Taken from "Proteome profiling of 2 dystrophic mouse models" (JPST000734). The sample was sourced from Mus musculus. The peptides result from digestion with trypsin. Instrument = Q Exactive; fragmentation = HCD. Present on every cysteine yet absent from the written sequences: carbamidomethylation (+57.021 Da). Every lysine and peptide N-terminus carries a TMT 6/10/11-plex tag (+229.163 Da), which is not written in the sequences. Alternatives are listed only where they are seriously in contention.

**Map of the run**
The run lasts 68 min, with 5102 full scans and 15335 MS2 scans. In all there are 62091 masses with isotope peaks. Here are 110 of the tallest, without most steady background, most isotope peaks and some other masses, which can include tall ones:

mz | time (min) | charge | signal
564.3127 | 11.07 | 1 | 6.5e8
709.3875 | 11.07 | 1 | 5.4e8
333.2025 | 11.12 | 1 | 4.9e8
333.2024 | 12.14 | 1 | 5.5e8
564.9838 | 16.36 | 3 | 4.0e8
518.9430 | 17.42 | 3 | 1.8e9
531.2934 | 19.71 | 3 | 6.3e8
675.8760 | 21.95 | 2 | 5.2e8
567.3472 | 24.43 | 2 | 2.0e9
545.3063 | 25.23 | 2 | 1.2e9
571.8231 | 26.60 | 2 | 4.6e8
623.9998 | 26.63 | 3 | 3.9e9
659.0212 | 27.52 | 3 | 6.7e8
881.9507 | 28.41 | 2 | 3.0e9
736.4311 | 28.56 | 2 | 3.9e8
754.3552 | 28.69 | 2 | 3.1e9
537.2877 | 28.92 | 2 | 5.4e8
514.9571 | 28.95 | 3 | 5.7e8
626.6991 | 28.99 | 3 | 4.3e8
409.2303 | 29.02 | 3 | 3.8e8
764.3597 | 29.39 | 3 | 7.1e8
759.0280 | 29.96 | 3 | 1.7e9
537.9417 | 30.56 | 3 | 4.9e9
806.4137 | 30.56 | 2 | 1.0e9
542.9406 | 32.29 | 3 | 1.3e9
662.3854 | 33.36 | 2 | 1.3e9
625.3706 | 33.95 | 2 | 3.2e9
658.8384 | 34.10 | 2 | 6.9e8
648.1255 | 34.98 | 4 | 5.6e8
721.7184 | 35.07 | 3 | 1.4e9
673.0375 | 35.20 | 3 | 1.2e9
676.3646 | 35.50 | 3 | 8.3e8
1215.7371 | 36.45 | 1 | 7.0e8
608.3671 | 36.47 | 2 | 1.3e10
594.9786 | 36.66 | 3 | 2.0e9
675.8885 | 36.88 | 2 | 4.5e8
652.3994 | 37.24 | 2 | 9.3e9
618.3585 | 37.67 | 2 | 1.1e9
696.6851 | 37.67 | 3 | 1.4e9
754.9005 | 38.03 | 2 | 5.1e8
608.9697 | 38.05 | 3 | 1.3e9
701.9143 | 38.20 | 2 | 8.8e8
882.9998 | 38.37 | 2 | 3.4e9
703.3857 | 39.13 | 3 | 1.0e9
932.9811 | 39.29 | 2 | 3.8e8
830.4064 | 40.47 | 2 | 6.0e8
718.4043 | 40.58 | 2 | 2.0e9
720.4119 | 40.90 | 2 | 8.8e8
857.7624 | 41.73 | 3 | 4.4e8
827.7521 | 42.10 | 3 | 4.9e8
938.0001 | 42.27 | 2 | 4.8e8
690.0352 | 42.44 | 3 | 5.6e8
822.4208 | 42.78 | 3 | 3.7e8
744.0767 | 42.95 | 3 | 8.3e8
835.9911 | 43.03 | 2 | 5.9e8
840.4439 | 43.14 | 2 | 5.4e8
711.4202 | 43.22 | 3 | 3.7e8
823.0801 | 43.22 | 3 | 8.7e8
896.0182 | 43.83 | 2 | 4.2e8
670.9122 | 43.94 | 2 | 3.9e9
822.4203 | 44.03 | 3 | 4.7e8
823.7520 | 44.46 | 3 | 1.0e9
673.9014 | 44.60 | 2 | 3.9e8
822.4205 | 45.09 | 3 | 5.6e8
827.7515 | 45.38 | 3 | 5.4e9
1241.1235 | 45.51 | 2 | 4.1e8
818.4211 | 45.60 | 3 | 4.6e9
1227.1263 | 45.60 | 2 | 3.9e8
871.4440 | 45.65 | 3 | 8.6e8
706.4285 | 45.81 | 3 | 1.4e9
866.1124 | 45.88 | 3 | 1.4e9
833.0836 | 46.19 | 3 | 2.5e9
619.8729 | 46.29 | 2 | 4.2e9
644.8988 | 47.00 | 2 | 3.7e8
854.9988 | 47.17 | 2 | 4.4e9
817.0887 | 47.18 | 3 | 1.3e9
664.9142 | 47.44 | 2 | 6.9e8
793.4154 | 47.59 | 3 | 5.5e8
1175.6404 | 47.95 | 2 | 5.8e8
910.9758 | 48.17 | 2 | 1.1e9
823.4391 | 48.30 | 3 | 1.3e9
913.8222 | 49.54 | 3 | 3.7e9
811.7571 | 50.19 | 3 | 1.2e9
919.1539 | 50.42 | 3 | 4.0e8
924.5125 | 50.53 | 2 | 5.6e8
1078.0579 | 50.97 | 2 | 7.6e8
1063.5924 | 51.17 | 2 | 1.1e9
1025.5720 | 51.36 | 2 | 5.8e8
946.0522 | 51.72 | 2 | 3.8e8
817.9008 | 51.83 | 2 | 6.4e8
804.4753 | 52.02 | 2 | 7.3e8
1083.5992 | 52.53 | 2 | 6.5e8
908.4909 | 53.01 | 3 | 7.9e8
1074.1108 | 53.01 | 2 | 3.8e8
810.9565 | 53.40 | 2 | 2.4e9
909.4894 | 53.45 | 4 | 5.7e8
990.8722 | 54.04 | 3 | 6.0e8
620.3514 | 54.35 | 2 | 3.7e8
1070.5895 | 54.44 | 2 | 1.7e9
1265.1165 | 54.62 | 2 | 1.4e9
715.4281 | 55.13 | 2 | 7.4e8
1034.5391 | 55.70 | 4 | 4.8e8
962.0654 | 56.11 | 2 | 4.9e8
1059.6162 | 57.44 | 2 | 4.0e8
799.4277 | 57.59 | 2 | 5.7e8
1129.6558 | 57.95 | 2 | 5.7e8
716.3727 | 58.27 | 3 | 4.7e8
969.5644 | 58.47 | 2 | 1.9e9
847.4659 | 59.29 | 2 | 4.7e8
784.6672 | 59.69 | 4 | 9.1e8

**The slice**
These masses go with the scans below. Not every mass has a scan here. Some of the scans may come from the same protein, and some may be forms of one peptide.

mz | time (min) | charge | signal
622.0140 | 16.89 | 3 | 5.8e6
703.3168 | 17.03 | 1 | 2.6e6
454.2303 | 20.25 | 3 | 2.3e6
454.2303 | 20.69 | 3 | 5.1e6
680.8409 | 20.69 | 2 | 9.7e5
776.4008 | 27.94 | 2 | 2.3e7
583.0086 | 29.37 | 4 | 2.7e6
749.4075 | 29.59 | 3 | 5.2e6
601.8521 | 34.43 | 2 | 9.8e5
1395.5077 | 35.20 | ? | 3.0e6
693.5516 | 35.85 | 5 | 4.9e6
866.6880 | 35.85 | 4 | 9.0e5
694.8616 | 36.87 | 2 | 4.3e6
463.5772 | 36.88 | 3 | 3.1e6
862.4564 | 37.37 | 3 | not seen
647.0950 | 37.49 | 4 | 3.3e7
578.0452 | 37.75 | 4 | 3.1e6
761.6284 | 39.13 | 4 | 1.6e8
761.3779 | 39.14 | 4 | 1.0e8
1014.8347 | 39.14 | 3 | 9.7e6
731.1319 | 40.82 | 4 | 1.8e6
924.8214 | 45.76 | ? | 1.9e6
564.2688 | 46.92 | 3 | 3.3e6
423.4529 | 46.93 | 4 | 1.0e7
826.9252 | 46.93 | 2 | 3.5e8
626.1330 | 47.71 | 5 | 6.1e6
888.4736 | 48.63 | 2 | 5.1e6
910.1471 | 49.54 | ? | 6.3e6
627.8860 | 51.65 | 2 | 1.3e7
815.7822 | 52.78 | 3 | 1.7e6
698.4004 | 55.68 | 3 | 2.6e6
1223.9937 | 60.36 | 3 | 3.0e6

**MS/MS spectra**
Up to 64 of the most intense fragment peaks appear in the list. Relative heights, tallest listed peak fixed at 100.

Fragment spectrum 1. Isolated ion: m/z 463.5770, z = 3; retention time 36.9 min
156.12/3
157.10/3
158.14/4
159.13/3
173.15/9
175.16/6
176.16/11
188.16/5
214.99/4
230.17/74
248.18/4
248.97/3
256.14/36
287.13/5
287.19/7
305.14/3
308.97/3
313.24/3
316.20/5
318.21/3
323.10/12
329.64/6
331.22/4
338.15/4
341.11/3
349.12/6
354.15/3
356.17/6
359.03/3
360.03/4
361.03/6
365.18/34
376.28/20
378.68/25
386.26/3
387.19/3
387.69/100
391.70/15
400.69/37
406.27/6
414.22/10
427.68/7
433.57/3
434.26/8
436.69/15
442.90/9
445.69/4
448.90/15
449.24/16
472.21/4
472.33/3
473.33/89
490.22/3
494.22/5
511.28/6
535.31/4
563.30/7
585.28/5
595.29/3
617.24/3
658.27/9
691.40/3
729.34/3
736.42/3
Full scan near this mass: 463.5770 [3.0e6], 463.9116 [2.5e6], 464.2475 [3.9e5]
Ions assigned:
y1 +K: 376.28
y2 +P: 473.33
y5++ +GVD(+37.95): 391.70
b1 +T: 331.22
y3-NH3++: 305.14
intact tag: 230.17
Candidate sequences:
* TFEGVDPK with a calcium ion in place of two protons (+37.947 Da) (unlocalised)	very likely
From: Rab GDP dissociation inhibitor beta (Gdi2, Q61598)

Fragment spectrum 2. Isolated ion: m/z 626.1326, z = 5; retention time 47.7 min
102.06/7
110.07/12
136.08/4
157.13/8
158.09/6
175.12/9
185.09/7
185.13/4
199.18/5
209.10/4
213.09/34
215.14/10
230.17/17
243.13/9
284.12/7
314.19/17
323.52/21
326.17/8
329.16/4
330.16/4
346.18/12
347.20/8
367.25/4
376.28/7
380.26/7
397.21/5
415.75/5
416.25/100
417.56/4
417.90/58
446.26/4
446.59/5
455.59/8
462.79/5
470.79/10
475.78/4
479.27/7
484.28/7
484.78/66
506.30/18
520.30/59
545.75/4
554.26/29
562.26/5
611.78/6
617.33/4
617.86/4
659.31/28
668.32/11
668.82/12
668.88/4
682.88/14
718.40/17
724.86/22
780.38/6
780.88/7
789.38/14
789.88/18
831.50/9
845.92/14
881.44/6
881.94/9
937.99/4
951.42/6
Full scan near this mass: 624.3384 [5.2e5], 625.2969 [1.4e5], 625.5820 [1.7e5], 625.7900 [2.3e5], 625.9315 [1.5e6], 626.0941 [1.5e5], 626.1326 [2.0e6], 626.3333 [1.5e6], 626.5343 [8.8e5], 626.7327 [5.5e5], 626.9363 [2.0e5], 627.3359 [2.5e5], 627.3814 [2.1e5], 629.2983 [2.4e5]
Ions assigned:
y1 +R: 175.12
y3 +NG: 346.18
y5 +SE: 562.26
y6 +P: 659.31
y6++: 330.16
y8 +YE: 951.42
y9++ +R: 554.26
y10++ +D: 611.78
y11++ +I: 668.32
y12++ +L: 724.86
y13++ +E: 789.38
y14++ +L: 845.92
y15++ +A: 881.44
y16++ +L: 937.99
b3 +EKD: 831.50
b3++: 416.25
b4++ +H: 484.78
b4+++: 323.52
b5++ +A: 520.30
b5+++: 347.20
b7+++ +PD: 417.90
b8++ +L: 682.88
b8+++: 455.59
b9++ +A: 718.40
b9+++: 479.27
y1-NH3: 158.09
y3-NH3: 329.16
y9-NH3++: 545.75
y13-H2O++: 780.38
y13-NH3++: 780.88
b4-H2O++: 475.78
b7-H2O++: 617.33
internal LA-CO: 157.13
internal PS: 185.09
internal LA: 185.13
internal HA: 209.10
internal PD: 213.09
internal LE-CO: 215.14
internal LE: 243.13
internal APD: 284.12
internal PDL: 326.17
internal APDL: 397.21
immonium E: 102.06
immonium H: 110.07
immonium Y: 136.08
intact tag: 230.17
y11++ isotope: 668.82
y13++ isotope: 789.88
y15++ isotope: 881.94
Candidate sequences:
* EKDHAPDLALELIDRYEPSENGR via the M+1 peak	near certain
From: 1-phosphatidylinositol 4,5-bisphosphate phosphodiesterase delta-4 (Plcd4, Q8K3R3)

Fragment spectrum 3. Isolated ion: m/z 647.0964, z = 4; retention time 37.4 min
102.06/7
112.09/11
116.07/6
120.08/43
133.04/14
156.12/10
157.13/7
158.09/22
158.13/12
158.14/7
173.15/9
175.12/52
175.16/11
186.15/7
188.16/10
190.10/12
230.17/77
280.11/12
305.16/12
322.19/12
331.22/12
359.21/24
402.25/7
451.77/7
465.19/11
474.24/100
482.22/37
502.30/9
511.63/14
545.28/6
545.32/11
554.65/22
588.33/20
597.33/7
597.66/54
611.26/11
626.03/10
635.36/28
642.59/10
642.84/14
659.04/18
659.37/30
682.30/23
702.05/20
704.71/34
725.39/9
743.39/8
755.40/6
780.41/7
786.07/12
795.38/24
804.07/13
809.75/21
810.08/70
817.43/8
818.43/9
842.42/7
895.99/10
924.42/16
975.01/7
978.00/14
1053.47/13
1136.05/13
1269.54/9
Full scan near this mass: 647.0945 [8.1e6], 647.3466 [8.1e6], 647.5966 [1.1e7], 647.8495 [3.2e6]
Ions assigned:
y1 +R: 175.12
y2 +F: 322.19
y3 +C: 482.22
y4 +E: 611.26
y5 +A: 682.30
y6 +L: 795.38
y7 +E: 924.42
y8 +E: 1053.47
y10 +SE: 1269.54
y12++ +GK: 842.42
y14+++ +AK: 704.71
b1 +E: 359.21
b2 +D: 474.24
b3 +A: 545.28
b4++ +K: 451.77
b8+++: 511.63
b9+++ +E: 554.65
b10++ +E: 895.99
b10+++: 597.66
b11+++ +L: 635.36
b12+++ +A: 659.04
b13+++ +E: 702.05
b14+++ +C: 755.40
y1-NH3: 158.09
y2-NH3: 305.16
y3-NH3: 465.19
a1: 331.22
precursor-H2O++++: 642.59
precursor-NH3++++: 642.84
immonium E: 102.06
immonium R-NH3: 112.09
immonium F: 120.08
immonium C(cam): 133.04
intact tag: 230.17
b12+++ isotope: 659.37
Candidate sequences:
* EDAKGKSEEELAECFR	near certain
From: Troponin C, skeletal muscle (Tnnc2, P20801)

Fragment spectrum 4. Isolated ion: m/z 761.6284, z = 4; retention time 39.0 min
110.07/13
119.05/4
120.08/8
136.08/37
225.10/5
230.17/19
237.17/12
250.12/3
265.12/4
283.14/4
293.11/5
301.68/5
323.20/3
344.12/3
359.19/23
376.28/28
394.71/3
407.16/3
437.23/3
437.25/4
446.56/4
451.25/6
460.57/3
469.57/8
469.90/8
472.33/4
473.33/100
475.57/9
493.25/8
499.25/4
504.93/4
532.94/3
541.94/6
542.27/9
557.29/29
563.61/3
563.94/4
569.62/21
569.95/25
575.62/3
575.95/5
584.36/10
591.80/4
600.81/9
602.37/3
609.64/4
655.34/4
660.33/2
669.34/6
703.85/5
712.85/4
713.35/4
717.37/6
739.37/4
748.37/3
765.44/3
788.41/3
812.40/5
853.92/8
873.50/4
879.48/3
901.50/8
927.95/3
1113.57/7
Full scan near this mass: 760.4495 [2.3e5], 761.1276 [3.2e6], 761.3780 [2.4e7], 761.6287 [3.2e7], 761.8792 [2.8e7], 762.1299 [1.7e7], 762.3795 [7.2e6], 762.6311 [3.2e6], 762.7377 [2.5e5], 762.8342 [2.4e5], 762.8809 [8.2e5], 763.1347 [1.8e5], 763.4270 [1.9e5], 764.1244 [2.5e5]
Ions assigned:
y1 +K: 376.28
y2 +P: 473.33
y2++: 237.17
y3 +E: 602.37
y4 +Y: 765.44
y5 +N: 879.48
b3++ +TRD: 301.68
b4 +D: 717.37
b4++: 359.19
b5 +A: 788.41
b5++: 394.71
b6 +L: 901.50
b6++: 451.25
b8 +PD: 1113.57
b8++: 557.29
b9++ +S: 600.81
b10++ +H: 669.34
b10+++: 446.56
b11++ +S: 712.85
b11+++: 475.57
b12++ +A: 748.37
b12+++: 499.25
b13++ +Q: 812.40
b13+++: 541.94
b14+++ +T: 575.62
y3-H2O: 584.36
b9-H2O++: 591.80
b10-H2O++: 660.33
b11-H2O++: 703.85
b12-H2O++: 739.37
b14-H2O++: 853.92
b15-NH3++: 927.95
a6: 873.50
internal SH: 225.10
internal YE-CO: 265.12
internal YE: 293.11
internal YEN: 407.16
immonium H: 110.07
immonium F: 120.08
immonium Y: 136.08
intact tag: 230.17
b13+++ isotope: 542.27
b14+++ isotope: 575.95
b11++ isotope: 713.35
Candidate sequences:
* TRDDALPDSHSAQTFYENYEPK via the M+1 peak	very likely
From: Phosphorylase b kinase gamma catalytic chain, skeletal muscle/heart isoform (Phkg1, P07934)

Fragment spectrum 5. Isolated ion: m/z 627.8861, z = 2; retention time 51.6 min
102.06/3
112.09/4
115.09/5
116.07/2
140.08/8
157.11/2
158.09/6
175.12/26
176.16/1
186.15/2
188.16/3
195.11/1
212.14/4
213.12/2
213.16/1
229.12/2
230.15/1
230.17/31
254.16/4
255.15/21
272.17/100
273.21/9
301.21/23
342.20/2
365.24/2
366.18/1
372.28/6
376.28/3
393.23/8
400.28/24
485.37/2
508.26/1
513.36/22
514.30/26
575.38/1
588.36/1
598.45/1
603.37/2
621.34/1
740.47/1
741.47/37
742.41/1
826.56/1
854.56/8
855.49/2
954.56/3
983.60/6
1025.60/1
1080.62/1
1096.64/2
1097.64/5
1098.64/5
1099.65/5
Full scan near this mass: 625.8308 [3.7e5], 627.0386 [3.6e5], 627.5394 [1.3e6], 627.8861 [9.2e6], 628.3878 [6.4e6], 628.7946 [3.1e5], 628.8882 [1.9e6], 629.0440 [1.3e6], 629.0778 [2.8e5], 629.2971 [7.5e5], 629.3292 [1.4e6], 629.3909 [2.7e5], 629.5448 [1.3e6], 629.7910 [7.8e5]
Ions assigned:
y1 +R: 175.12
y2 +P: 272.17
y4 +LE: 514.30
y6 +LD: 742.41
y7 +L: 855.49
y8 +V: 954.56
b1 +A: 301.21
b2 +V: 400.28
b3 +L: 513.36
b5 +LD: 741.47
b6 +L: 854.56
b7 +E: 983.60
y1-H2O: 157.11
y1-NH3: 158.09
y2-H2O: 254.16
y2-NH3: 255.15
a1: 273.21
a2: 372.28
a3: 485.37
a6: 826.56
internal VL: 213.16
internal LD: 229.12
internal LLD: 342.20
immonium E: 102.06
immonium R-NH3: 112.09
intact tag: 230.17
Candidate sequences:
* AVLLDLEPR	near certain
From: Tubulin gamma-1 chain (Tubg1, P83887) (or a close relative)

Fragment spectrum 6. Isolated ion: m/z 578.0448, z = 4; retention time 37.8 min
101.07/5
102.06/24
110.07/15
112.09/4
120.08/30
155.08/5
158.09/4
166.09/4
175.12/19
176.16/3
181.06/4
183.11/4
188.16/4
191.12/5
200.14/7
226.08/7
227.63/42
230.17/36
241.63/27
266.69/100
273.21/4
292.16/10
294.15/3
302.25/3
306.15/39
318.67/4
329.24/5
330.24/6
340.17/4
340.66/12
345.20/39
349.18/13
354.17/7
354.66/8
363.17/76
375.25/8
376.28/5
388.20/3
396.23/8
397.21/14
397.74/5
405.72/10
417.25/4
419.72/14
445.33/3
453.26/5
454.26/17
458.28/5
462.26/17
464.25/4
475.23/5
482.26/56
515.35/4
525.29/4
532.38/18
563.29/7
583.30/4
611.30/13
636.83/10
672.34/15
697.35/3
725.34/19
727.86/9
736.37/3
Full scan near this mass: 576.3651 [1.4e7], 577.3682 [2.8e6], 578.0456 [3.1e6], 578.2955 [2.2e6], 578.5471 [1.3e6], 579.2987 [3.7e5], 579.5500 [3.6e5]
Ions assigned:
y1 +R: 175.12
y2 +K: 532.38
y2++: 266.69
y4++ +FD: 397.74
y5++ +E: 462.26
y7++ +SD: 563.29
y8++ +F: 636.83
y9++ +A: 672.34
y10++ +Q: 736.37
b1 +D: 345.20
b2 +H: 482.26
b2++: 241.63
b3 +E: 611.30
b3++: 306.15
b4 +N: 725.34
b4++: 363.17
b5++ +I: 419.72
y1-NH3: 158.09
y2-NH3: 515.35
y5-H2O++: 453.26
y10-NH3++: 727.86
b2-H2O: 464.25
b4-H2O++: 354.17
b4-NH3++: 354.66
b6-NH3++: 475.23
a2: 454.26
a3: 583.30
a4: 697.35
immonium Q: 101.07
immonium E: 102.06
immonium H: 110.07
immonium R-NH3: 112.09
immonium F: 120.08
intact tag: 230.17
Candidate sequences:
* DHENIQAFSDEFDKR	near certain
From: Protein mono-ADP-ribosyltransferase PARP14 (Parp14, Q2EMV9)

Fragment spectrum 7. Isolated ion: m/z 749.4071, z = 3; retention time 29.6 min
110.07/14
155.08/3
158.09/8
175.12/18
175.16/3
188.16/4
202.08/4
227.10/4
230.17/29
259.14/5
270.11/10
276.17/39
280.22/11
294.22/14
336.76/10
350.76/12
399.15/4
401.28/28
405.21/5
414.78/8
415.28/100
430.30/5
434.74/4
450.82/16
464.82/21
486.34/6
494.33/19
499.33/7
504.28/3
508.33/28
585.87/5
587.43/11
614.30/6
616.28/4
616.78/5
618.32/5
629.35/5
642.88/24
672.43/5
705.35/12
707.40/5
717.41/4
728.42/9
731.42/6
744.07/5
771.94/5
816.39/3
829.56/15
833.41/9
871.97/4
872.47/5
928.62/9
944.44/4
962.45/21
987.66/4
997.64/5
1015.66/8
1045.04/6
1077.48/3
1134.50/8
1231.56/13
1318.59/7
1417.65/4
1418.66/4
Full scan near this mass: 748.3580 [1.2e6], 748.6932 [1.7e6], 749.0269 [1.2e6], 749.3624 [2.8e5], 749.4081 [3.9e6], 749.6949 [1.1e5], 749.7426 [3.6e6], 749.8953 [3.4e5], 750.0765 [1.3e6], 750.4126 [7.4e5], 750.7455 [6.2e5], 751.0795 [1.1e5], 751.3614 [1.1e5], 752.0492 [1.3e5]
Ions assigned:
y1 +R: 175.12
y2 +T: 276.17
y3 +E: 405.21
y4 +V: 504.28
y5 +N: 618.32
y6 +S: 705.35
y7 +Q: 833.41
y8 +E: 962.45
y9 +D: 1077.48
y10 +G: 1134.50
y11 +P: 1231.56
y11++: 616.28
y12 +S: 1318.59
y13 +V: 1417.65
b1 +K: 587.43
b1++: 294.22
b2++ +L: 350.76
b3 +E: 829.56
b3++: 415.28
b4 +V: 928.62
b4++: 464.82
b5 +S: 1015.66
b5++: 508.33
b8++ +PGD: 642.88
b9++ +E: 707.40
b12++ +QSN: 871.97
y1-NH3: 158.09
y2-NH3: 259.14
y7-NH3: 816.39
y8-H2O: 944.44
b5-H2O: 997.64
b5-H2O++: 499.33
a5: 987.66
internal PG: 155.08
internal SN: 202.08
internal PGD: 270.11
internal PGDE: 399.15
intact tag: 230.17
y11++ isotope: 616.78
b12++ isotope: 872.47
y13 isotope: 1418.66
Candidate sequences:
* KLEVSPGDEQSNVETR	near certain
From: Guanine nucleotide-binding protein-like 3 (Gnl3, Q8CI11)

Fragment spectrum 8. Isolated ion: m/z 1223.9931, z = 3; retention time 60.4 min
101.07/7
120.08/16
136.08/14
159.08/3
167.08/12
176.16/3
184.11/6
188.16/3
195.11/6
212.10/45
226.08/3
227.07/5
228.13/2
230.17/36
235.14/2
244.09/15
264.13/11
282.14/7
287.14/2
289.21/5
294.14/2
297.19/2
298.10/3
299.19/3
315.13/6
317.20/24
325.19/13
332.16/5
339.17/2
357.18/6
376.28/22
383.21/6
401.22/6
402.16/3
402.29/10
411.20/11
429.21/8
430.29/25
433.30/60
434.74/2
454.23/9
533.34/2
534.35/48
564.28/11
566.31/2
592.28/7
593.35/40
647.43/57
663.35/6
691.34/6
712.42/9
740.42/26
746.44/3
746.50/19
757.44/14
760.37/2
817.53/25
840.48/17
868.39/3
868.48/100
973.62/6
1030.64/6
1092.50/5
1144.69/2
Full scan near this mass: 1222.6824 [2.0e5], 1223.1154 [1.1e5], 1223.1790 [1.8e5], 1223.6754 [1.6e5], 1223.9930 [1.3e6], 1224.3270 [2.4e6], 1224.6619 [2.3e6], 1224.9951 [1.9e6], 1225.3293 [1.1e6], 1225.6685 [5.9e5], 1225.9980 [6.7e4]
Ions assigned:
y1 +K: 376.28
y2 +G: 433.30
y3 +T: 534.35
y4 +L: 647.43
y5 +V: 746.50
y6 +A: 817.53
y8 +GV: 973.62
y9 +G: 1030.64
y10 +N: 1144.69
b1 +S: 317.20
b2 +I: 430.29
b3 +Y: 593.35
b4 +F: 740.42
b5 +Q: 868.48
a1: 289.21
a2: 402.29
a4: 712.42
a5: 840.48
internal SA: 159.08
internal PN-CO: 184.11
internal PP: 195.11
internal PN: 212.10
internal NI: 228.13
internal QD: 244.09
internal PPS-H2O: 264.13
internal PPS: 282.14
internal SAQ: 287.14
internal AQD: 315.13
internal LPN: 325.19
internal PSF: 332.16
internal QDL: 357.18
internal SAQD: 402.16
internal PPSF: 429.21
internal QDLP: 454.23
internal PPSFY: 592.28
internal PPSFYV: 691.34
immonium Q: 101.07
immonium F: 120.08
immonium Y: 136.08
intact tag: 230.17
Candidate sequences:
* SIYFQPPSFYVSAQDLPNIENGGVAVLTGK	very likely
From: Apoptosis-inducing factor 1, mitochondrial (Aifm1, Q9Z0X1)

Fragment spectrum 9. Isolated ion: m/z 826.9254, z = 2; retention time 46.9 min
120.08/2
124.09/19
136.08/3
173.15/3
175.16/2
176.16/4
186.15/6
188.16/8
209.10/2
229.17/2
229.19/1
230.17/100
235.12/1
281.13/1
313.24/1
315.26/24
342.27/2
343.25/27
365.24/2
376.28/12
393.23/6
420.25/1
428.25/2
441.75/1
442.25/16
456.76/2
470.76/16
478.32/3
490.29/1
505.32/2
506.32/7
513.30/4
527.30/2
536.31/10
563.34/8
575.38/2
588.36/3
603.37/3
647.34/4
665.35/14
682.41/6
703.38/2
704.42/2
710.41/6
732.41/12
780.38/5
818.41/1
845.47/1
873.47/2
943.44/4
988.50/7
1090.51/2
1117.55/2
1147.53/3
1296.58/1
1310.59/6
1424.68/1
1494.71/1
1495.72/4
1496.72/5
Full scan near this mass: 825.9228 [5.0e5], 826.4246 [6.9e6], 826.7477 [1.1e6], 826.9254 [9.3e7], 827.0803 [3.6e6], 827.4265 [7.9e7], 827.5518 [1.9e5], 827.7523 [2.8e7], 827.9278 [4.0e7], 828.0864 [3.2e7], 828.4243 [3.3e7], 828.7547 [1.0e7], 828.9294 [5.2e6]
Ions assigned:
y1 +K: 376.28
y2 +C: 536.31
y3 +E: 665.35
y4 +D: 780.38
y5 +Y: 943.44
y6 +F: 1090.51
y7 +G: 1147.53
y8 +Y: 1310.59
b1 +I: 343.25
b2 +Y: 506.32
b3 +G: 563.34
b4 +F: 710.41
b5 +Y: 873.47
b6 +D: 988.50
b7 +E: 1117.55
y3-H2O: 647.34
a1: 315.26
a2: 478.32
a4: 682.41
a5: 845.47
precursor-NH3++: 818.41
immonium F: 120.08
immonium Y: 136.08
intact tag: 230.17
Candidate sequences:
* IYGFYDECK	near certain
From: Serine/threonine-protein phosphatase PP1-alpha catalytic subunit (Ppp1ca, P62137) (or a close relative)

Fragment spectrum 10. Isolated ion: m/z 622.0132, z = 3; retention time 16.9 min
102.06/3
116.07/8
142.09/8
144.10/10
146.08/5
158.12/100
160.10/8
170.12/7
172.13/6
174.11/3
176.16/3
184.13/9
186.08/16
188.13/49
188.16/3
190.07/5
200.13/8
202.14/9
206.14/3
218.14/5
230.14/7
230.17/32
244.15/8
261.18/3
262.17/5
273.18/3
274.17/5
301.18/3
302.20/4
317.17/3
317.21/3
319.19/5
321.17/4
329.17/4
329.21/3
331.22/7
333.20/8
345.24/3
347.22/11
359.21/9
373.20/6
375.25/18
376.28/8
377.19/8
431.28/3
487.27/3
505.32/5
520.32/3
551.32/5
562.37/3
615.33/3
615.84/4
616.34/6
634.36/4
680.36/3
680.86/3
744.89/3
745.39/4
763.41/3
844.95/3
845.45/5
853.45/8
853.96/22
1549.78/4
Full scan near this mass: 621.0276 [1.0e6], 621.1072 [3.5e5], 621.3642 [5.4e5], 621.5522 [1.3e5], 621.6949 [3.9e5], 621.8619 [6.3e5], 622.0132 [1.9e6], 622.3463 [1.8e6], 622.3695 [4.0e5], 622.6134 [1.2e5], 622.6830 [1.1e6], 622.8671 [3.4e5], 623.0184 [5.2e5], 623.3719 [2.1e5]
Ions assigned:
y1 +K: 376.28
y2 +E: 505.32
y3 +E: 634.36
y4 +E: 763.41
b1 +E: 359.21
b2 +Q: 487.27
b3 +Q: 615.33
b5++ +KE: 551.32
b6++ +E: 615.84
b7++ +E: 680.36
b8++ +E: 744.89
y2-H2O++: 244.15
y4-H2O: 745.39
y4-H2O++: 373.20
a1: 331.22
precursor-NH3+++: 616.34
immonium E: 102.06
intact tag: 230.17
b7++ isotope: 680.86
Candidate sequences:
* EQQKEEEEK	near certain
From: Motile sperm domain-containing protein 1 (Mospd1, Q8VEL0)

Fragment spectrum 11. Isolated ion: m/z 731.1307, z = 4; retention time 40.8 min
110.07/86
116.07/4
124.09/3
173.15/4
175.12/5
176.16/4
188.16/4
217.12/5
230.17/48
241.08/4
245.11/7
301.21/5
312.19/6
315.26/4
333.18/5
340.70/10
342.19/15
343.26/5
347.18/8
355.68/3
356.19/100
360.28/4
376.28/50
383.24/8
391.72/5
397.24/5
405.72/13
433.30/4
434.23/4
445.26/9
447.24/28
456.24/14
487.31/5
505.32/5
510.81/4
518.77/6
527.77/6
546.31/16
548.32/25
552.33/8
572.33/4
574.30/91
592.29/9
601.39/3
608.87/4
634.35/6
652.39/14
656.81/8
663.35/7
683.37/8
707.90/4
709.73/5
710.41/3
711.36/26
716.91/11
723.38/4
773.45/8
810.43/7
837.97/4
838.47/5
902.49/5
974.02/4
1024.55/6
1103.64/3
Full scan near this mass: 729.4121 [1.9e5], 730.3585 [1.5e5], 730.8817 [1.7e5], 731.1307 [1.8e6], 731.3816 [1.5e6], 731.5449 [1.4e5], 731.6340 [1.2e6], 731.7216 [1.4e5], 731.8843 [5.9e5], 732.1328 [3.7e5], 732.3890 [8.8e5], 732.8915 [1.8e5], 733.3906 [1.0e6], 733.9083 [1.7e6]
Ions assigned:
y1 +K: 376.28
y3 +GD: 548.32
y4 +D: 663.35
y5++ +K: 510.81
b1 +A: 301.21
b3 +SG: 445.26
b4 +E: 574.30
b5 +H: 711.36
b5++: 356.19
b6 +V: 810.43
b6++: 405.72
b7++ +T: 456.24
b8++ +E(+14.02): 527.77
b9++ +E: 592.29
b10++ +E: 656.81
y6-CH4SO: 1103.64
b5-H2O++: 347.18
b7-H2O++: 447.24
b8-H2O++: 518.77
a4: 546.31
a5: 683.37
internal TE(+14.02)-CO: 217.12
internal TE(+14.02): 245.11
immonium H: 110.07
intact tag: 230.17
Candidate sequences:
* ASGEHVTE(+14.02)EEIESLM(+15.99)KDGDK	likely
* ASGEHVTEE(+14.02)EIESLM(+15.99)KDGDK	long shot
These differ only in where the modification sits.
From: Troponin C, skeletal muscle (Tnnc2, P20801)

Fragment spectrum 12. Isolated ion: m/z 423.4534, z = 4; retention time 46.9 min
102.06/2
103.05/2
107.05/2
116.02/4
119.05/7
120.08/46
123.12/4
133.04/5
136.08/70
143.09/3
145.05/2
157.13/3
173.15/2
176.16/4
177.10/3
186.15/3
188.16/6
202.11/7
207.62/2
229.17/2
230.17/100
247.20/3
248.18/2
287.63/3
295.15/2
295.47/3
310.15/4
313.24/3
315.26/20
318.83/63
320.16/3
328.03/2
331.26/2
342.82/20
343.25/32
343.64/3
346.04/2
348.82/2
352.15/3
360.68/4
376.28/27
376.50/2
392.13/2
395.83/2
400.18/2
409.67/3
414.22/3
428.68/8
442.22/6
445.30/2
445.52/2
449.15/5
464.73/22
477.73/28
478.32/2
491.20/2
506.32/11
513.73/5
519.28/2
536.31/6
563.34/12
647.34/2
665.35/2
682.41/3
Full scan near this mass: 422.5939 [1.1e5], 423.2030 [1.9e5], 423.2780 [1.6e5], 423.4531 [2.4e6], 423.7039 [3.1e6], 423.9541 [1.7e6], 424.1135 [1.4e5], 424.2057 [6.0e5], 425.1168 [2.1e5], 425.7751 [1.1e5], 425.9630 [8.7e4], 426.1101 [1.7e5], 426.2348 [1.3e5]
Compared with scan 9, the neutral mass is about 37.95 Da heavier. Shared peaks include that scan's b1, b2, b3, y1, y2 and y3.
Ions assigned:
y1 +K: 376.28
y2 +C: 536.31
y3 +E: 665.35
y4++ +D(+37.95): 409.67
y5++ +Y: 491.20
b1 +I: 343.25
b2 +Y: 506.32
b3 +G: 563.34
y2-NH3: 519.28
y3-H2O: 647.34
a1: 315.26
a2: 478.32
immonium E: 102.06
immonium F: 120.08
immonium C(cam): 133.04
immonium Y: 136.08
intact tag: 230.17
Candidate sequences:
* IYGFYDECK + a calcium ion in place of two protons (+37.947 Da) (site open)	very likely
From: Serine/threonine-protein phosphatase PP1-alpha catalytic subunit (Ppp1ca, P62137) (or a close relative)

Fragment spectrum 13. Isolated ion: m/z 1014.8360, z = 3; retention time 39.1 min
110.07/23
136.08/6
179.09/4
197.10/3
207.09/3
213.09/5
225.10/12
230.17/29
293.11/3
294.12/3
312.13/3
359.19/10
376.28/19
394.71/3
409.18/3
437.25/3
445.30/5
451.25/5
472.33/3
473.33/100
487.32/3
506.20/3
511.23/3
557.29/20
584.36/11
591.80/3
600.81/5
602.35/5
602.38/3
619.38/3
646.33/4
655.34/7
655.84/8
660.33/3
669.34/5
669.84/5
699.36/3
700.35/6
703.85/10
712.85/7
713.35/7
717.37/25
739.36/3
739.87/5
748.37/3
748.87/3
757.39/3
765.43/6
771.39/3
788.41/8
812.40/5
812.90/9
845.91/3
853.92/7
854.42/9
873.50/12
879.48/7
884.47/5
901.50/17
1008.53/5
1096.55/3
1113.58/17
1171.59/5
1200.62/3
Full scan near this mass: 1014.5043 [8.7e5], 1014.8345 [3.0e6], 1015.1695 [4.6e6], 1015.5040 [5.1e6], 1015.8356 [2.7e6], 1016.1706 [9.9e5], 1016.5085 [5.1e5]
Ions assigned:
y1 +K: 376.28
y2 +P: 473.33
y3 +E: 602.38
y4 +Y: 765.43
y5 +N: 879.48
y6 +E: 1008.53
y7 +Y: 1171.59
b2 +TR: 487.32
b3 +D: 602.35
b4 +D: 717.37
b4++: 359.19
b5 +A: 788.41
b5++: 394.71
b6 +L: 901.50
b6++: 451.25
b8 +PD: 1113.58
b8++: 557.29
b9 +S: 1200.62
b9++: 600.81
b10++ +H: 669.34
b11++ +S: 712.85
b12++ +A: 748.37
b13++ +Q: 812.40
y3-H2O: 584.36
b4-H2O: 699.36
b4-NH3: 700.35
b5-NH3: 771.39
b6-NH3: 884.47
b8-NH3: 1096.55
b9-H2O++: 591.80
b10-H2O++: 660.33
b11-H2O++: 703.85
b12-H2O++: 739.36
b14-H2O++: 853.92
a6: 873.50
internal SH-CO: 197.10
internal SH-H2O: 207.09
internal PD: 213.09
internal SH: 225.10
internal YE: 293.11
internal SHS-H2O: 294.12
internal SHS: 312.13
immonium H: 110.07
immonium Y: 136.08
intact tag: 230.17
b10++ isotope: 669.84
b11++ isotope: 713.35
b12-H2O++ isotope: 739.87
b12++ isotope: 748.87
b13++ isotope: 812.90
b14-H2O++ isotope: 854.42
Candidate sequences:
* TRDDALPDSHSAQTFYENYEPK	near certain
From: Phosphorylase b kinase gamma catalytic chain, skeletal muscle/heart isoform (Phkg1, P07934)

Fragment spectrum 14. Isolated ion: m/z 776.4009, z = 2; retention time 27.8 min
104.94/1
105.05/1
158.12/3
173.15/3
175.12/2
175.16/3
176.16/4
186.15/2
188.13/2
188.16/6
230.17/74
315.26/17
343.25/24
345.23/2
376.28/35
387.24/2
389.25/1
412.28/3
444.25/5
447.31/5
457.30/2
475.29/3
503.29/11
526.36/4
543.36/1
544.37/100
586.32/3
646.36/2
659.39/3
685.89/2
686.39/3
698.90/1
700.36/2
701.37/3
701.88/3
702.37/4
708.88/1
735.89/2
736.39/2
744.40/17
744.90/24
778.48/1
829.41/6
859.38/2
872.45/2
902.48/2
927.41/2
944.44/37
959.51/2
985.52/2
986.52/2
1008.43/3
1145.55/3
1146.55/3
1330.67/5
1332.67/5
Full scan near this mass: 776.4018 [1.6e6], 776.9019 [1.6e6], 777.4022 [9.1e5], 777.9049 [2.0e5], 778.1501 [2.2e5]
Ions assigned:
y1 +K: 376.28
y2 +A: 447.31
y3 +P: 544.37
y4 +D: 659.39
y6 +NE: 902.48
b1 +I: 343.25
b2 +C: 503.29
b6: 1008.43
y3-H2O: 526.36
y7-CH4SO: 985.52
y8-CH4SO: 1145.55
b3-CH4SO: 586.32
b4-CH4SO: 700.36
b5-CH4SO: 829.41
b6-CH4SO: 944.44
a1: 315.26
a2: 475.29
precursor-CH4SO++: 744.40
intact tag: 230.17
precursor-CH4SO++ isotope: 744.90
y7-CH4SO isotope: 986.52
y8-CH4SO isotope: 1146.55
Candidate sequences:
* ICM(+15.99)NEDPAK	near certain
From: Scaffold protein ILK (Ilk, O55222)

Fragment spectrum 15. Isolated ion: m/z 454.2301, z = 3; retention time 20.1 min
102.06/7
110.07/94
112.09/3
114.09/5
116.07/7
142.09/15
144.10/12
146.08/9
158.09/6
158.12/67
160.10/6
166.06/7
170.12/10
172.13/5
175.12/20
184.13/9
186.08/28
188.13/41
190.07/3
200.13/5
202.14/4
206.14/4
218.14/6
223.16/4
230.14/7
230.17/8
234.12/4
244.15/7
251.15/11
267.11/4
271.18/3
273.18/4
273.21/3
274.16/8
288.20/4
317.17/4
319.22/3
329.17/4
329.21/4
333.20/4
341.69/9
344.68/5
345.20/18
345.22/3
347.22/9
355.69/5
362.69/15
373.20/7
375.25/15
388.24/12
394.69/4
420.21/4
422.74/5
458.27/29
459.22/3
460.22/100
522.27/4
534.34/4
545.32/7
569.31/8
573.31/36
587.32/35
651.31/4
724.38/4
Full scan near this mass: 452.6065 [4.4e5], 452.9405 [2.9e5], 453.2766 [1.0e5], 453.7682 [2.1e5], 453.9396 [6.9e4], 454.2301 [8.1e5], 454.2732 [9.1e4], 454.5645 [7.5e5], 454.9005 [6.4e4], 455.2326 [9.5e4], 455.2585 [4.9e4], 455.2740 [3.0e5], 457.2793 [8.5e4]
Ions assigned:
y1 +R: 175.12
y2 +L: 288.20
y4 +SM(+15.99): 522.27
y5 +E: 651.31
y6++ +H: 394.69
b1 +D: 345.20
b2 +D: 460.22
b3 +L: 573.31
b4++ +H: 355.69
b5++ +E: 420.21
y1-NH3: 158.09
y2-NH3: 271.18
y4-CH4SO: 458.27
y5-CH4SO: 587.32
y6-CH4SO: 724.38
y6-CH4SO++: 362.69
a3: 545.32
immonium E: 102.06
immonium H: 110.07
immonium R-NH3: 112.09
intact tag: 230.17
Candidate sequences:
* DDLHESM(+15.99)LR	near certain
From: Dystonin (Dst, Q91ZU6)

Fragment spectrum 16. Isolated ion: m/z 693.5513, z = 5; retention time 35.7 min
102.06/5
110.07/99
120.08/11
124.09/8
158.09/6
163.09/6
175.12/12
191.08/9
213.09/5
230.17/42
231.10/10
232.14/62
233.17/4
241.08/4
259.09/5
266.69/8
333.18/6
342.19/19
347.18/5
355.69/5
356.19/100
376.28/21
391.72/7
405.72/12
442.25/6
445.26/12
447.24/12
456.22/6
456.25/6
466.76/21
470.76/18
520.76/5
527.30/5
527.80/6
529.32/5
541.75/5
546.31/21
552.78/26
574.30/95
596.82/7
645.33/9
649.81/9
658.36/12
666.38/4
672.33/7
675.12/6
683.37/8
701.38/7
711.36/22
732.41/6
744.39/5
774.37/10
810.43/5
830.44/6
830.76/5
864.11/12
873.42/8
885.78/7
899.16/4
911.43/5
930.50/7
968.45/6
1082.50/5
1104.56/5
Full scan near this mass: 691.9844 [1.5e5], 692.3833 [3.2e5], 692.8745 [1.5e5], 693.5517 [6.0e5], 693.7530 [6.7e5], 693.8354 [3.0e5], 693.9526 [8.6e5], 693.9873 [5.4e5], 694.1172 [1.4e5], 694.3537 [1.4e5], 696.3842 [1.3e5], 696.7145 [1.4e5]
Ions assigned:
y1 +R: 175.12
y2 +G: 232.14
y6++: 466.76
y8 +GD: 1104.56
y8++: 552.78
b3 +ASG: 445.26
b4 +E: 574.30
b5 +H: 711.36
b5++: 356.19
b6 +V: 810.43
b6++: 405.72
b7++ +T: 456.25
b8++ +E: 520.76
b10++ +EE: 649.81
y1-NH3: 158.09
b5-H2O++: 347.18
b7-H2O++: 447.24
a4: 546.31
a5: 683.37
internal TE-H2O: 213.09
internal TE: 231.10
internal EE-H2O: 241.08
internal EE: 259.09
internal DKNN: 701.38
immonium E: 102.06
immonium H: 110.07
intact tag: 230.17
Candidate sequences:
* ASGEHVTEEEIESLM(+15.99)KDGDKNNDGR	very likely
From: Troponin C, skeletal muscle (Tnnc2, P20801)

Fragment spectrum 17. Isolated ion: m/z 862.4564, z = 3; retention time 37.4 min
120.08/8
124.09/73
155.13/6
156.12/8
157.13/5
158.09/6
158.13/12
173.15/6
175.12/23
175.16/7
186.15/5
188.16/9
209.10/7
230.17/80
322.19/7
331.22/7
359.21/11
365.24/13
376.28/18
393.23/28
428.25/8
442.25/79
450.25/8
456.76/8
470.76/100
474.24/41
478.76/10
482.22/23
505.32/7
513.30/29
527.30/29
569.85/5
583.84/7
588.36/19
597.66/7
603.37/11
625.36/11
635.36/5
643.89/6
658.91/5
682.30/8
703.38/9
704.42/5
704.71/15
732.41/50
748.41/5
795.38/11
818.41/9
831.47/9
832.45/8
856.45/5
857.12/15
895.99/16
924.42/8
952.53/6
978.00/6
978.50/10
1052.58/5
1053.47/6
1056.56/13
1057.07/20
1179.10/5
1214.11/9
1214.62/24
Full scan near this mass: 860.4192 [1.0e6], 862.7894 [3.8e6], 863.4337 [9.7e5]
The same neutral mass as scan 3, in a different charge state and at about the same time. Shared peaks include that scan's y1, y2, y3, y5, y6, y7, y8 and y14+++.
Ions assigned:
y1 +R: 175.12
y2 +F: 322.19
y3 +C: 482.22
y5 +AE: 682.30
y6 +L: 795.38
y7 +E: 924.42
y8 +E: 1053.47
y14++: 1056.56
y14+++: 704.71
b1 +E: 359.21
b2 +D: 474.24
b6++: 658.91
b9++ +SEE: 831.47
b10++ +E: 895.99
b11++ +L: 952.53
b13++ +AE: 1052.58
y1-NH3: 158.09
a1: 331.22
precursor-H2O+++: 856.45
internal KSEE: 703.38
immonium F: 120.08
intact tag: 230.17
y14++ isotope: 1057.07
Candidate sequences:
* EDAKGKSEEELAECFR	near certain
From: Troponin C, skeletal muscle (Tnnc2, P20801)

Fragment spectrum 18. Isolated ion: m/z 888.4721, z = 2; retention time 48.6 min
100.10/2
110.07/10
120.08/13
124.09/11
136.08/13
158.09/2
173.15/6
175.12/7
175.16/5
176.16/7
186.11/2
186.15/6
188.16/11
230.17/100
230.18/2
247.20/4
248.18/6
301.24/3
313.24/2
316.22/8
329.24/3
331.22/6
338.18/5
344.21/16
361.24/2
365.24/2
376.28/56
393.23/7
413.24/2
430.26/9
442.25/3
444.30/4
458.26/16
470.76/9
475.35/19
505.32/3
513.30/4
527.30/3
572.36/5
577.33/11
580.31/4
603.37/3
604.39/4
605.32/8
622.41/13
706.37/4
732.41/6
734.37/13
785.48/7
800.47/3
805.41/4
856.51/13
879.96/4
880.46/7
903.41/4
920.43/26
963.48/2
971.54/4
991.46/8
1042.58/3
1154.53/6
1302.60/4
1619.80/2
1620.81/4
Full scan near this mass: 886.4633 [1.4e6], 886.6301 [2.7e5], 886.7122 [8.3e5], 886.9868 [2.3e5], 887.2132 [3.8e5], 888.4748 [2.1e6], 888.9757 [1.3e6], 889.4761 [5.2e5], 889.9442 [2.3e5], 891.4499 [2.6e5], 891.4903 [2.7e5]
Ions assigned:
y1 +K: 376.28
y2 +V: 475.35
y3 +F: 622.41
y4 +Y: 785.48
y5 +A: 856.51
y6 +D: 971.54
y7 +A: 1042.58
b1 +N: 344.21
b2 +N: 458.26
b3 +F: 605.32
b4 +E: 734.37
b5 +A: 805.41
b6 +D: 920.43
b7 +A: 991.46
b8 +Y: 1154.53
b6-NH3: 903.41
a1: 316.22
a2: 430.26
a3: 577.33
a4: 706.37
precursor-NH3++: 879.96
immonium F: 120.08
immonium Y: 136.08
intact tag: 230.17
precursor-NH3++ isotope: 880.46
Candidate sequences:
* NNFEADAYFVK	near certain
From: T-cell immunomodulatory protein (Itfg1, Q99KW9)

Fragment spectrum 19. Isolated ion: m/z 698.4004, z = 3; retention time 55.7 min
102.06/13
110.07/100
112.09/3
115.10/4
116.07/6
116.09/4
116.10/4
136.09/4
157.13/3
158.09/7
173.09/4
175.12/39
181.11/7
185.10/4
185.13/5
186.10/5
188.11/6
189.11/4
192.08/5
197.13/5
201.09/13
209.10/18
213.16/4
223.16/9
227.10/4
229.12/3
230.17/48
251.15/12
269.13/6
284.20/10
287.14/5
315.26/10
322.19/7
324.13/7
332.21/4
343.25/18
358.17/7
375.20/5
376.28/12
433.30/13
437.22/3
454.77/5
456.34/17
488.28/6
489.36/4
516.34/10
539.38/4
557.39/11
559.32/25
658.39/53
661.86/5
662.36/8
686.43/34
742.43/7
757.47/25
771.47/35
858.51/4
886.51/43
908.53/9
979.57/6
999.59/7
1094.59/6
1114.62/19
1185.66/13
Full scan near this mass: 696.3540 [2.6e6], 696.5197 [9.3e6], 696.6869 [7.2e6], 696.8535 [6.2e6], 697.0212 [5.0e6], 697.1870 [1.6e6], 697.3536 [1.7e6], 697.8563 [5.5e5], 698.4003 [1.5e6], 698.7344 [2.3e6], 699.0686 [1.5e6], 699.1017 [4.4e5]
Ions assigned:
y1 +R: 175.12
y3 +AE: 375.20
y4 +L: 488.28
y5 +A: 559.32
y6 +V: 658.39
y7 +L: 771.47
y8 +H: 908.53
y8++: 454.77
y9 +A: 979.57
y10 +D: 1094.59
b1 +I: 343.25
b2 +L: 456.34
b3 +T: 557.39
b4 +E: 686.43
b5 +A: 757.47
b6 +E: 886.51
b7 +I: 999.59
b8 +D: 1114.62
b9 +A: 1185.66
b10++ +H: 661.86
y1-NH3: 158.09
y2-NH3: 287.14
y3-NH3: 358.17
b3-H2O: 539.38
a1: 315.26
a6: 858.51
internal AL-CO: 157.13
internal EA-CO: 173.09
internal AH-CO: 181.11
internal AL: 185.13
internal EA: 201.09
internal AH: 209.10
internal LV: 213.16
internal HL-CO: 223.16
internal ID: 229.12
internal HL: 251.15
internal LVA: 284.20
internal AHL: 322.19
internal DAH: 324.13
internal IDAH: 437.22
immonium E: 102.06
immonium H: 110.07
immonium R-NH3: 112.09
intact tag: 230.17
Candidate sequences:
* ILTEAEIDAHLVALAER	near certain
From: Proteasome subunit alpha type-6 (Psma6, Q9QUM9)

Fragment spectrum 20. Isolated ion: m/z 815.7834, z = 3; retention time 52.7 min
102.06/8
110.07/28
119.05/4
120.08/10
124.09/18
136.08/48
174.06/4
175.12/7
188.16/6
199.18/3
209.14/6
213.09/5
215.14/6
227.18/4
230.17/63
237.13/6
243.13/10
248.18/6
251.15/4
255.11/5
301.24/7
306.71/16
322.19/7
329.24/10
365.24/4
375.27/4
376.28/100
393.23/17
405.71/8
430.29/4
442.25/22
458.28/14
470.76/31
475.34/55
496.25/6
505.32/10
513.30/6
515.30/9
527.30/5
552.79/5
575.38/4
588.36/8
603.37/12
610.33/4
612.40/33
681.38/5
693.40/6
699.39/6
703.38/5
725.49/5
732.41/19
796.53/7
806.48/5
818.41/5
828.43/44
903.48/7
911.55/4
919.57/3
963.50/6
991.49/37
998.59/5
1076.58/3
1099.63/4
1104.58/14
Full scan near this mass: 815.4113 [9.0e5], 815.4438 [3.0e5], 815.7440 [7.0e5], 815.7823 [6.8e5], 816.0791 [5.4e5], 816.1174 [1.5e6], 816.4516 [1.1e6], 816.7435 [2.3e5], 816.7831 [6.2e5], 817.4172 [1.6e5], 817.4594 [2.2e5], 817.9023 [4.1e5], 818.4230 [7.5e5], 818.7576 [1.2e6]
Ions assigned:
y1 +K: 376.28
y2 +V: 475.34
y3 +H: 612.40
y3++: 306.71
y4 +L: 725.49
y5 +A: 796.53
y6 +D: 911.55
y7 +S: 998.59
y8 +T: 1099.63
b1 +V: 329.24
b2 +E: 458.28
b3 +G: 515.30
b5 +PS: 699.39
b6 +E: 828.43
b7 +Y: 991.49
b8 +I: 1104.58
b5-H2O: 681.38
a1: 301.24
a2: 430.29
a7: 963.50
a8: 1076.58
internal IL-CO: 199.18
internal HV-CO: 209.14
internal LE-CO: 215.14
internal IL: 227.18
internal HV: 237.13
internal LE: 243.13
internal LH: 251.15
internal ALH: 322.19
immonium E: 102.06
immonium H: 110.07
immonium Y: 136.08
intact tag: 230.17
Candidate sequences:
* VEGPSEYILETSDALHVK	near certain
From: SH2B adapter protein 1 (Sh2b1, Q91ZM2)

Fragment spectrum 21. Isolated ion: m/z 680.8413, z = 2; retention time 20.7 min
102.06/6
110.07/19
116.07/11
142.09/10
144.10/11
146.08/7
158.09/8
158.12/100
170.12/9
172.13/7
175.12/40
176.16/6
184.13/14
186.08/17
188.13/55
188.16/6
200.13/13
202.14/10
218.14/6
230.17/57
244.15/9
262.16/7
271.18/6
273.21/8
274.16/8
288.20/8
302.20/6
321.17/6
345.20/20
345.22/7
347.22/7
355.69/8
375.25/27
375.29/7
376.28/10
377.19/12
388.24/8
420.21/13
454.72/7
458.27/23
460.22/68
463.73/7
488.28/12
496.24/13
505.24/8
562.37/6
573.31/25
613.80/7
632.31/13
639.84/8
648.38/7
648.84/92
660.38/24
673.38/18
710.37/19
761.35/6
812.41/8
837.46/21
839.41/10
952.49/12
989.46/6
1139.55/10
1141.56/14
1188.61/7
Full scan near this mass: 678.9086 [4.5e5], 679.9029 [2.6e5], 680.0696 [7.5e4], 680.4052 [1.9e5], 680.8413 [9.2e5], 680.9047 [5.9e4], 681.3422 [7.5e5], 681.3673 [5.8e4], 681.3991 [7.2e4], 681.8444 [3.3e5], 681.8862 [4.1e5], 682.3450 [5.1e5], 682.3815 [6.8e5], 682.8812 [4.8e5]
Same neutral mass as scan 15, in a different charge state. Recurring here: that scan's b1, b2, b3, b4++, b5++, y1 and y2.
Ions assigned:
y1 +R: 175.12
y2 +L: 288.20
b1 +D: 345.20
b2 +D: 460.22
b3 +L: 573.31
b4 +H: 710.37
b4++: 355.69
b5 +E: 839.41
b5++: 420.21
b6++ +S: 463.73
y1-NH3: 158.09
y2-NH3: 271.18
y4-CH4SO: 458.27
y4-NH3: 505.24
y7-CH4SO: 837.46
y8-CH4SO: 952.49
b6-H2O++: 454.72
precursor-CH4SO++: 648.84
immonium E: 102.06
immonium H: 110.07
intact tag: 230.17
Candidate sequences:
* DDLHESM(+15.99)LR	near certain
From: Dystonin (Dst, Q91ZU6)

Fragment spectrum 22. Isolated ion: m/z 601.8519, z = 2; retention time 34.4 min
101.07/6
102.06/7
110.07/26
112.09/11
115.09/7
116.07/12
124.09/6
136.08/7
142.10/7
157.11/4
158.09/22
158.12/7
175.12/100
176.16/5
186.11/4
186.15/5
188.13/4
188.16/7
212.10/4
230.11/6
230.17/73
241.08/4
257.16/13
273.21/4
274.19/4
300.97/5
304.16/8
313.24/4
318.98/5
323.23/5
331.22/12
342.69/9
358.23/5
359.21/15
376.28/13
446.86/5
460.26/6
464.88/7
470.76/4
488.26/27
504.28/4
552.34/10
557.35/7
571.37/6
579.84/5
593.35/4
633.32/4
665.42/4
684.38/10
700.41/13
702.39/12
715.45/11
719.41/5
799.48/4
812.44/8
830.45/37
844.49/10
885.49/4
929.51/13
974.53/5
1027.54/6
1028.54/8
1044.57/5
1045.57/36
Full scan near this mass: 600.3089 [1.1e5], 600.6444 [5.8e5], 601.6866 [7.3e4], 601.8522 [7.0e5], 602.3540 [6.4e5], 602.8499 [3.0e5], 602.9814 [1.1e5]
Ions assigned:
y1 +R: 175.12
y2 +V: 274.19
y6: 715.45
y6++: 358.23
y7 +E: 844.49
b1 +E: 359.21
b2 +E: 488.26
b4 +LT: 702.39
b5 +Q: 830.45
b6 +V: 929.51
y1-H2O: 157.11
y1-NH3: 158.09
y2-NH3: 257.16
b4-H2O: 684.38
b5-H2O: 812.44
a1: 331.22
a2: 460.26
internal TQ-H2O: 212.10
internal TQ: 230.11
immonium Q: 101.07
immonium E: 102.06
immonium R-NH3: 112.09
intact tag: 230.17
Candidate sequences:
* EELTQVVR	near certain
From: Schlafen family member 8 (Slfn8, B1ARD8) (or a close relative)

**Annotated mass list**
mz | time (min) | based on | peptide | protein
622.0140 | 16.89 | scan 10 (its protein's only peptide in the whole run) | EQQKEEEEK | Mospd1 (rests on one peptide)
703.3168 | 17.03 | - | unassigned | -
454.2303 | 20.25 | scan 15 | DDLHESM(+15.99)LR | Dst
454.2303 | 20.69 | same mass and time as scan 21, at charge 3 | DDLHESM(+15.99)LR | Dst
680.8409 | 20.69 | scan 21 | DDLHESM(+15.99)LR | Dst
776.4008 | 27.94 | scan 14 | ICM(+15.99)NEDPAK | Ilk
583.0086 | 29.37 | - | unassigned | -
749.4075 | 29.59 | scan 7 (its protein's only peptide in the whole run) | KLEVSPGDEQSNVETR | Gnl3 (rests on one peptide)
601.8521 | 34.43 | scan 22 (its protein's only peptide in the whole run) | EELTQVVR | Slfn8 (or a close relative) (rests on one peptide)
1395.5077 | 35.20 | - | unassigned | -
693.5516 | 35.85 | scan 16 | ASGEHVTEEEIESLM(+15.99)KDGDKNNDGR | Tnnc2
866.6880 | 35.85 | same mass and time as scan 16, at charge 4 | ASGEHVTEEEIESLM(+15.99)KDGDKNNDGR | Tnnc2
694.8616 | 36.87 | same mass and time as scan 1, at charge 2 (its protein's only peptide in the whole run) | TFEGVDPK + a calcium ion in place of two protons (+37.947 Da) (site open) | Gdi2 (rests on one peptide)
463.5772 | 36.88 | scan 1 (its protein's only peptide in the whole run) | TFEGVDPK and a calcium ion in place of two protons (+37.947 Da), position not fixed by the fragments | Gdi2 (rests on one peptide)
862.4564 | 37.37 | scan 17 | EDAKGKSEEELAECFR | Tnnc2
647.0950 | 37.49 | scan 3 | EDAKGKSEEELAECFR | Tnnc2
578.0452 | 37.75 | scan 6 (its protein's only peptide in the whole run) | DHENIQAFSDEFDKR | Parp14 (rests on one peptide)
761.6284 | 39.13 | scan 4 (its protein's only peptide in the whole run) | TRDDALPDSHSAQTFYENYEPK via the M+1 peak | Phkg1 (rests on one peptide)
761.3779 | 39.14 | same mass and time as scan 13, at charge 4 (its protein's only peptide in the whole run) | TRDDALPDSHSAQTFYENYEPK | Phkg1 (rests on one peptide)
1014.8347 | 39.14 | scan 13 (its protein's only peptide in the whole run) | TRDDALPDSHSAQTFYENYEPK | Phkg1 (rests on one peptide)
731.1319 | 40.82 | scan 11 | ASGEHVTE(+14.02)EEIESLM(+15.99)KDGDK (site uncertain) | Tnnc2
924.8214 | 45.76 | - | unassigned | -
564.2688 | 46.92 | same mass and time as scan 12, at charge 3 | IYGFYDECK with a calcium ion in place of two protons (+37.947 Da) (unlocalised) | Ppp1ca (or a close relative)
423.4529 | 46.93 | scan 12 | IYGFYDECK + a calcium ion in place of two protons (+37.947 Da) (site open) | Ppp1ca (or a close relative)
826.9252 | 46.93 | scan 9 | IYGFYDECK | Ppp1ca (or a close relative)
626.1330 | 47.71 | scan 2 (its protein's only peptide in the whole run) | EKDHAPDLALELIDRYEPSENGR via the M+1 peak | Plcd4 (rests on one peptide)
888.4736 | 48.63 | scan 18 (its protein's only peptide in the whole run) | NNFEADAYFVK | Itfg1 (rests on one peptide)
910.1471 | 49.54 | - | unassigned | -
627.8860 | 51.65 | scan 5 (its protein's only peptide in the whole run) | AVLLDLEPR | Tubg1 (or a close relative) (rests on one peptide)
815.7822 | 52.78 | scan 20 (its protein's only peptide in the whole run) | VEGPSEYILETSDALHVK | Sh2b1 (rests on one peptide)
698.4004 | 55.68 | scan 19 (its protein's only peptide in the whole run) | ILTEAEIDAHLVALAER | Psma6 (rests on one peptide)
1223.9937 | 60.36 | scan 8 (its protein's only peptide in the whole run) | SIYFQPPSFYVSAQDLPNIENGGVAVLTGK | Aifm1 (rests on one peptide)

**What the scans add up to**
- Scans 3, 11, 16 and 17: 3 peptides of Troponin C, skeletal muscle (Tnnc2, P20801). These scans cover residues 86-101 and 122-146 of its 160 residues.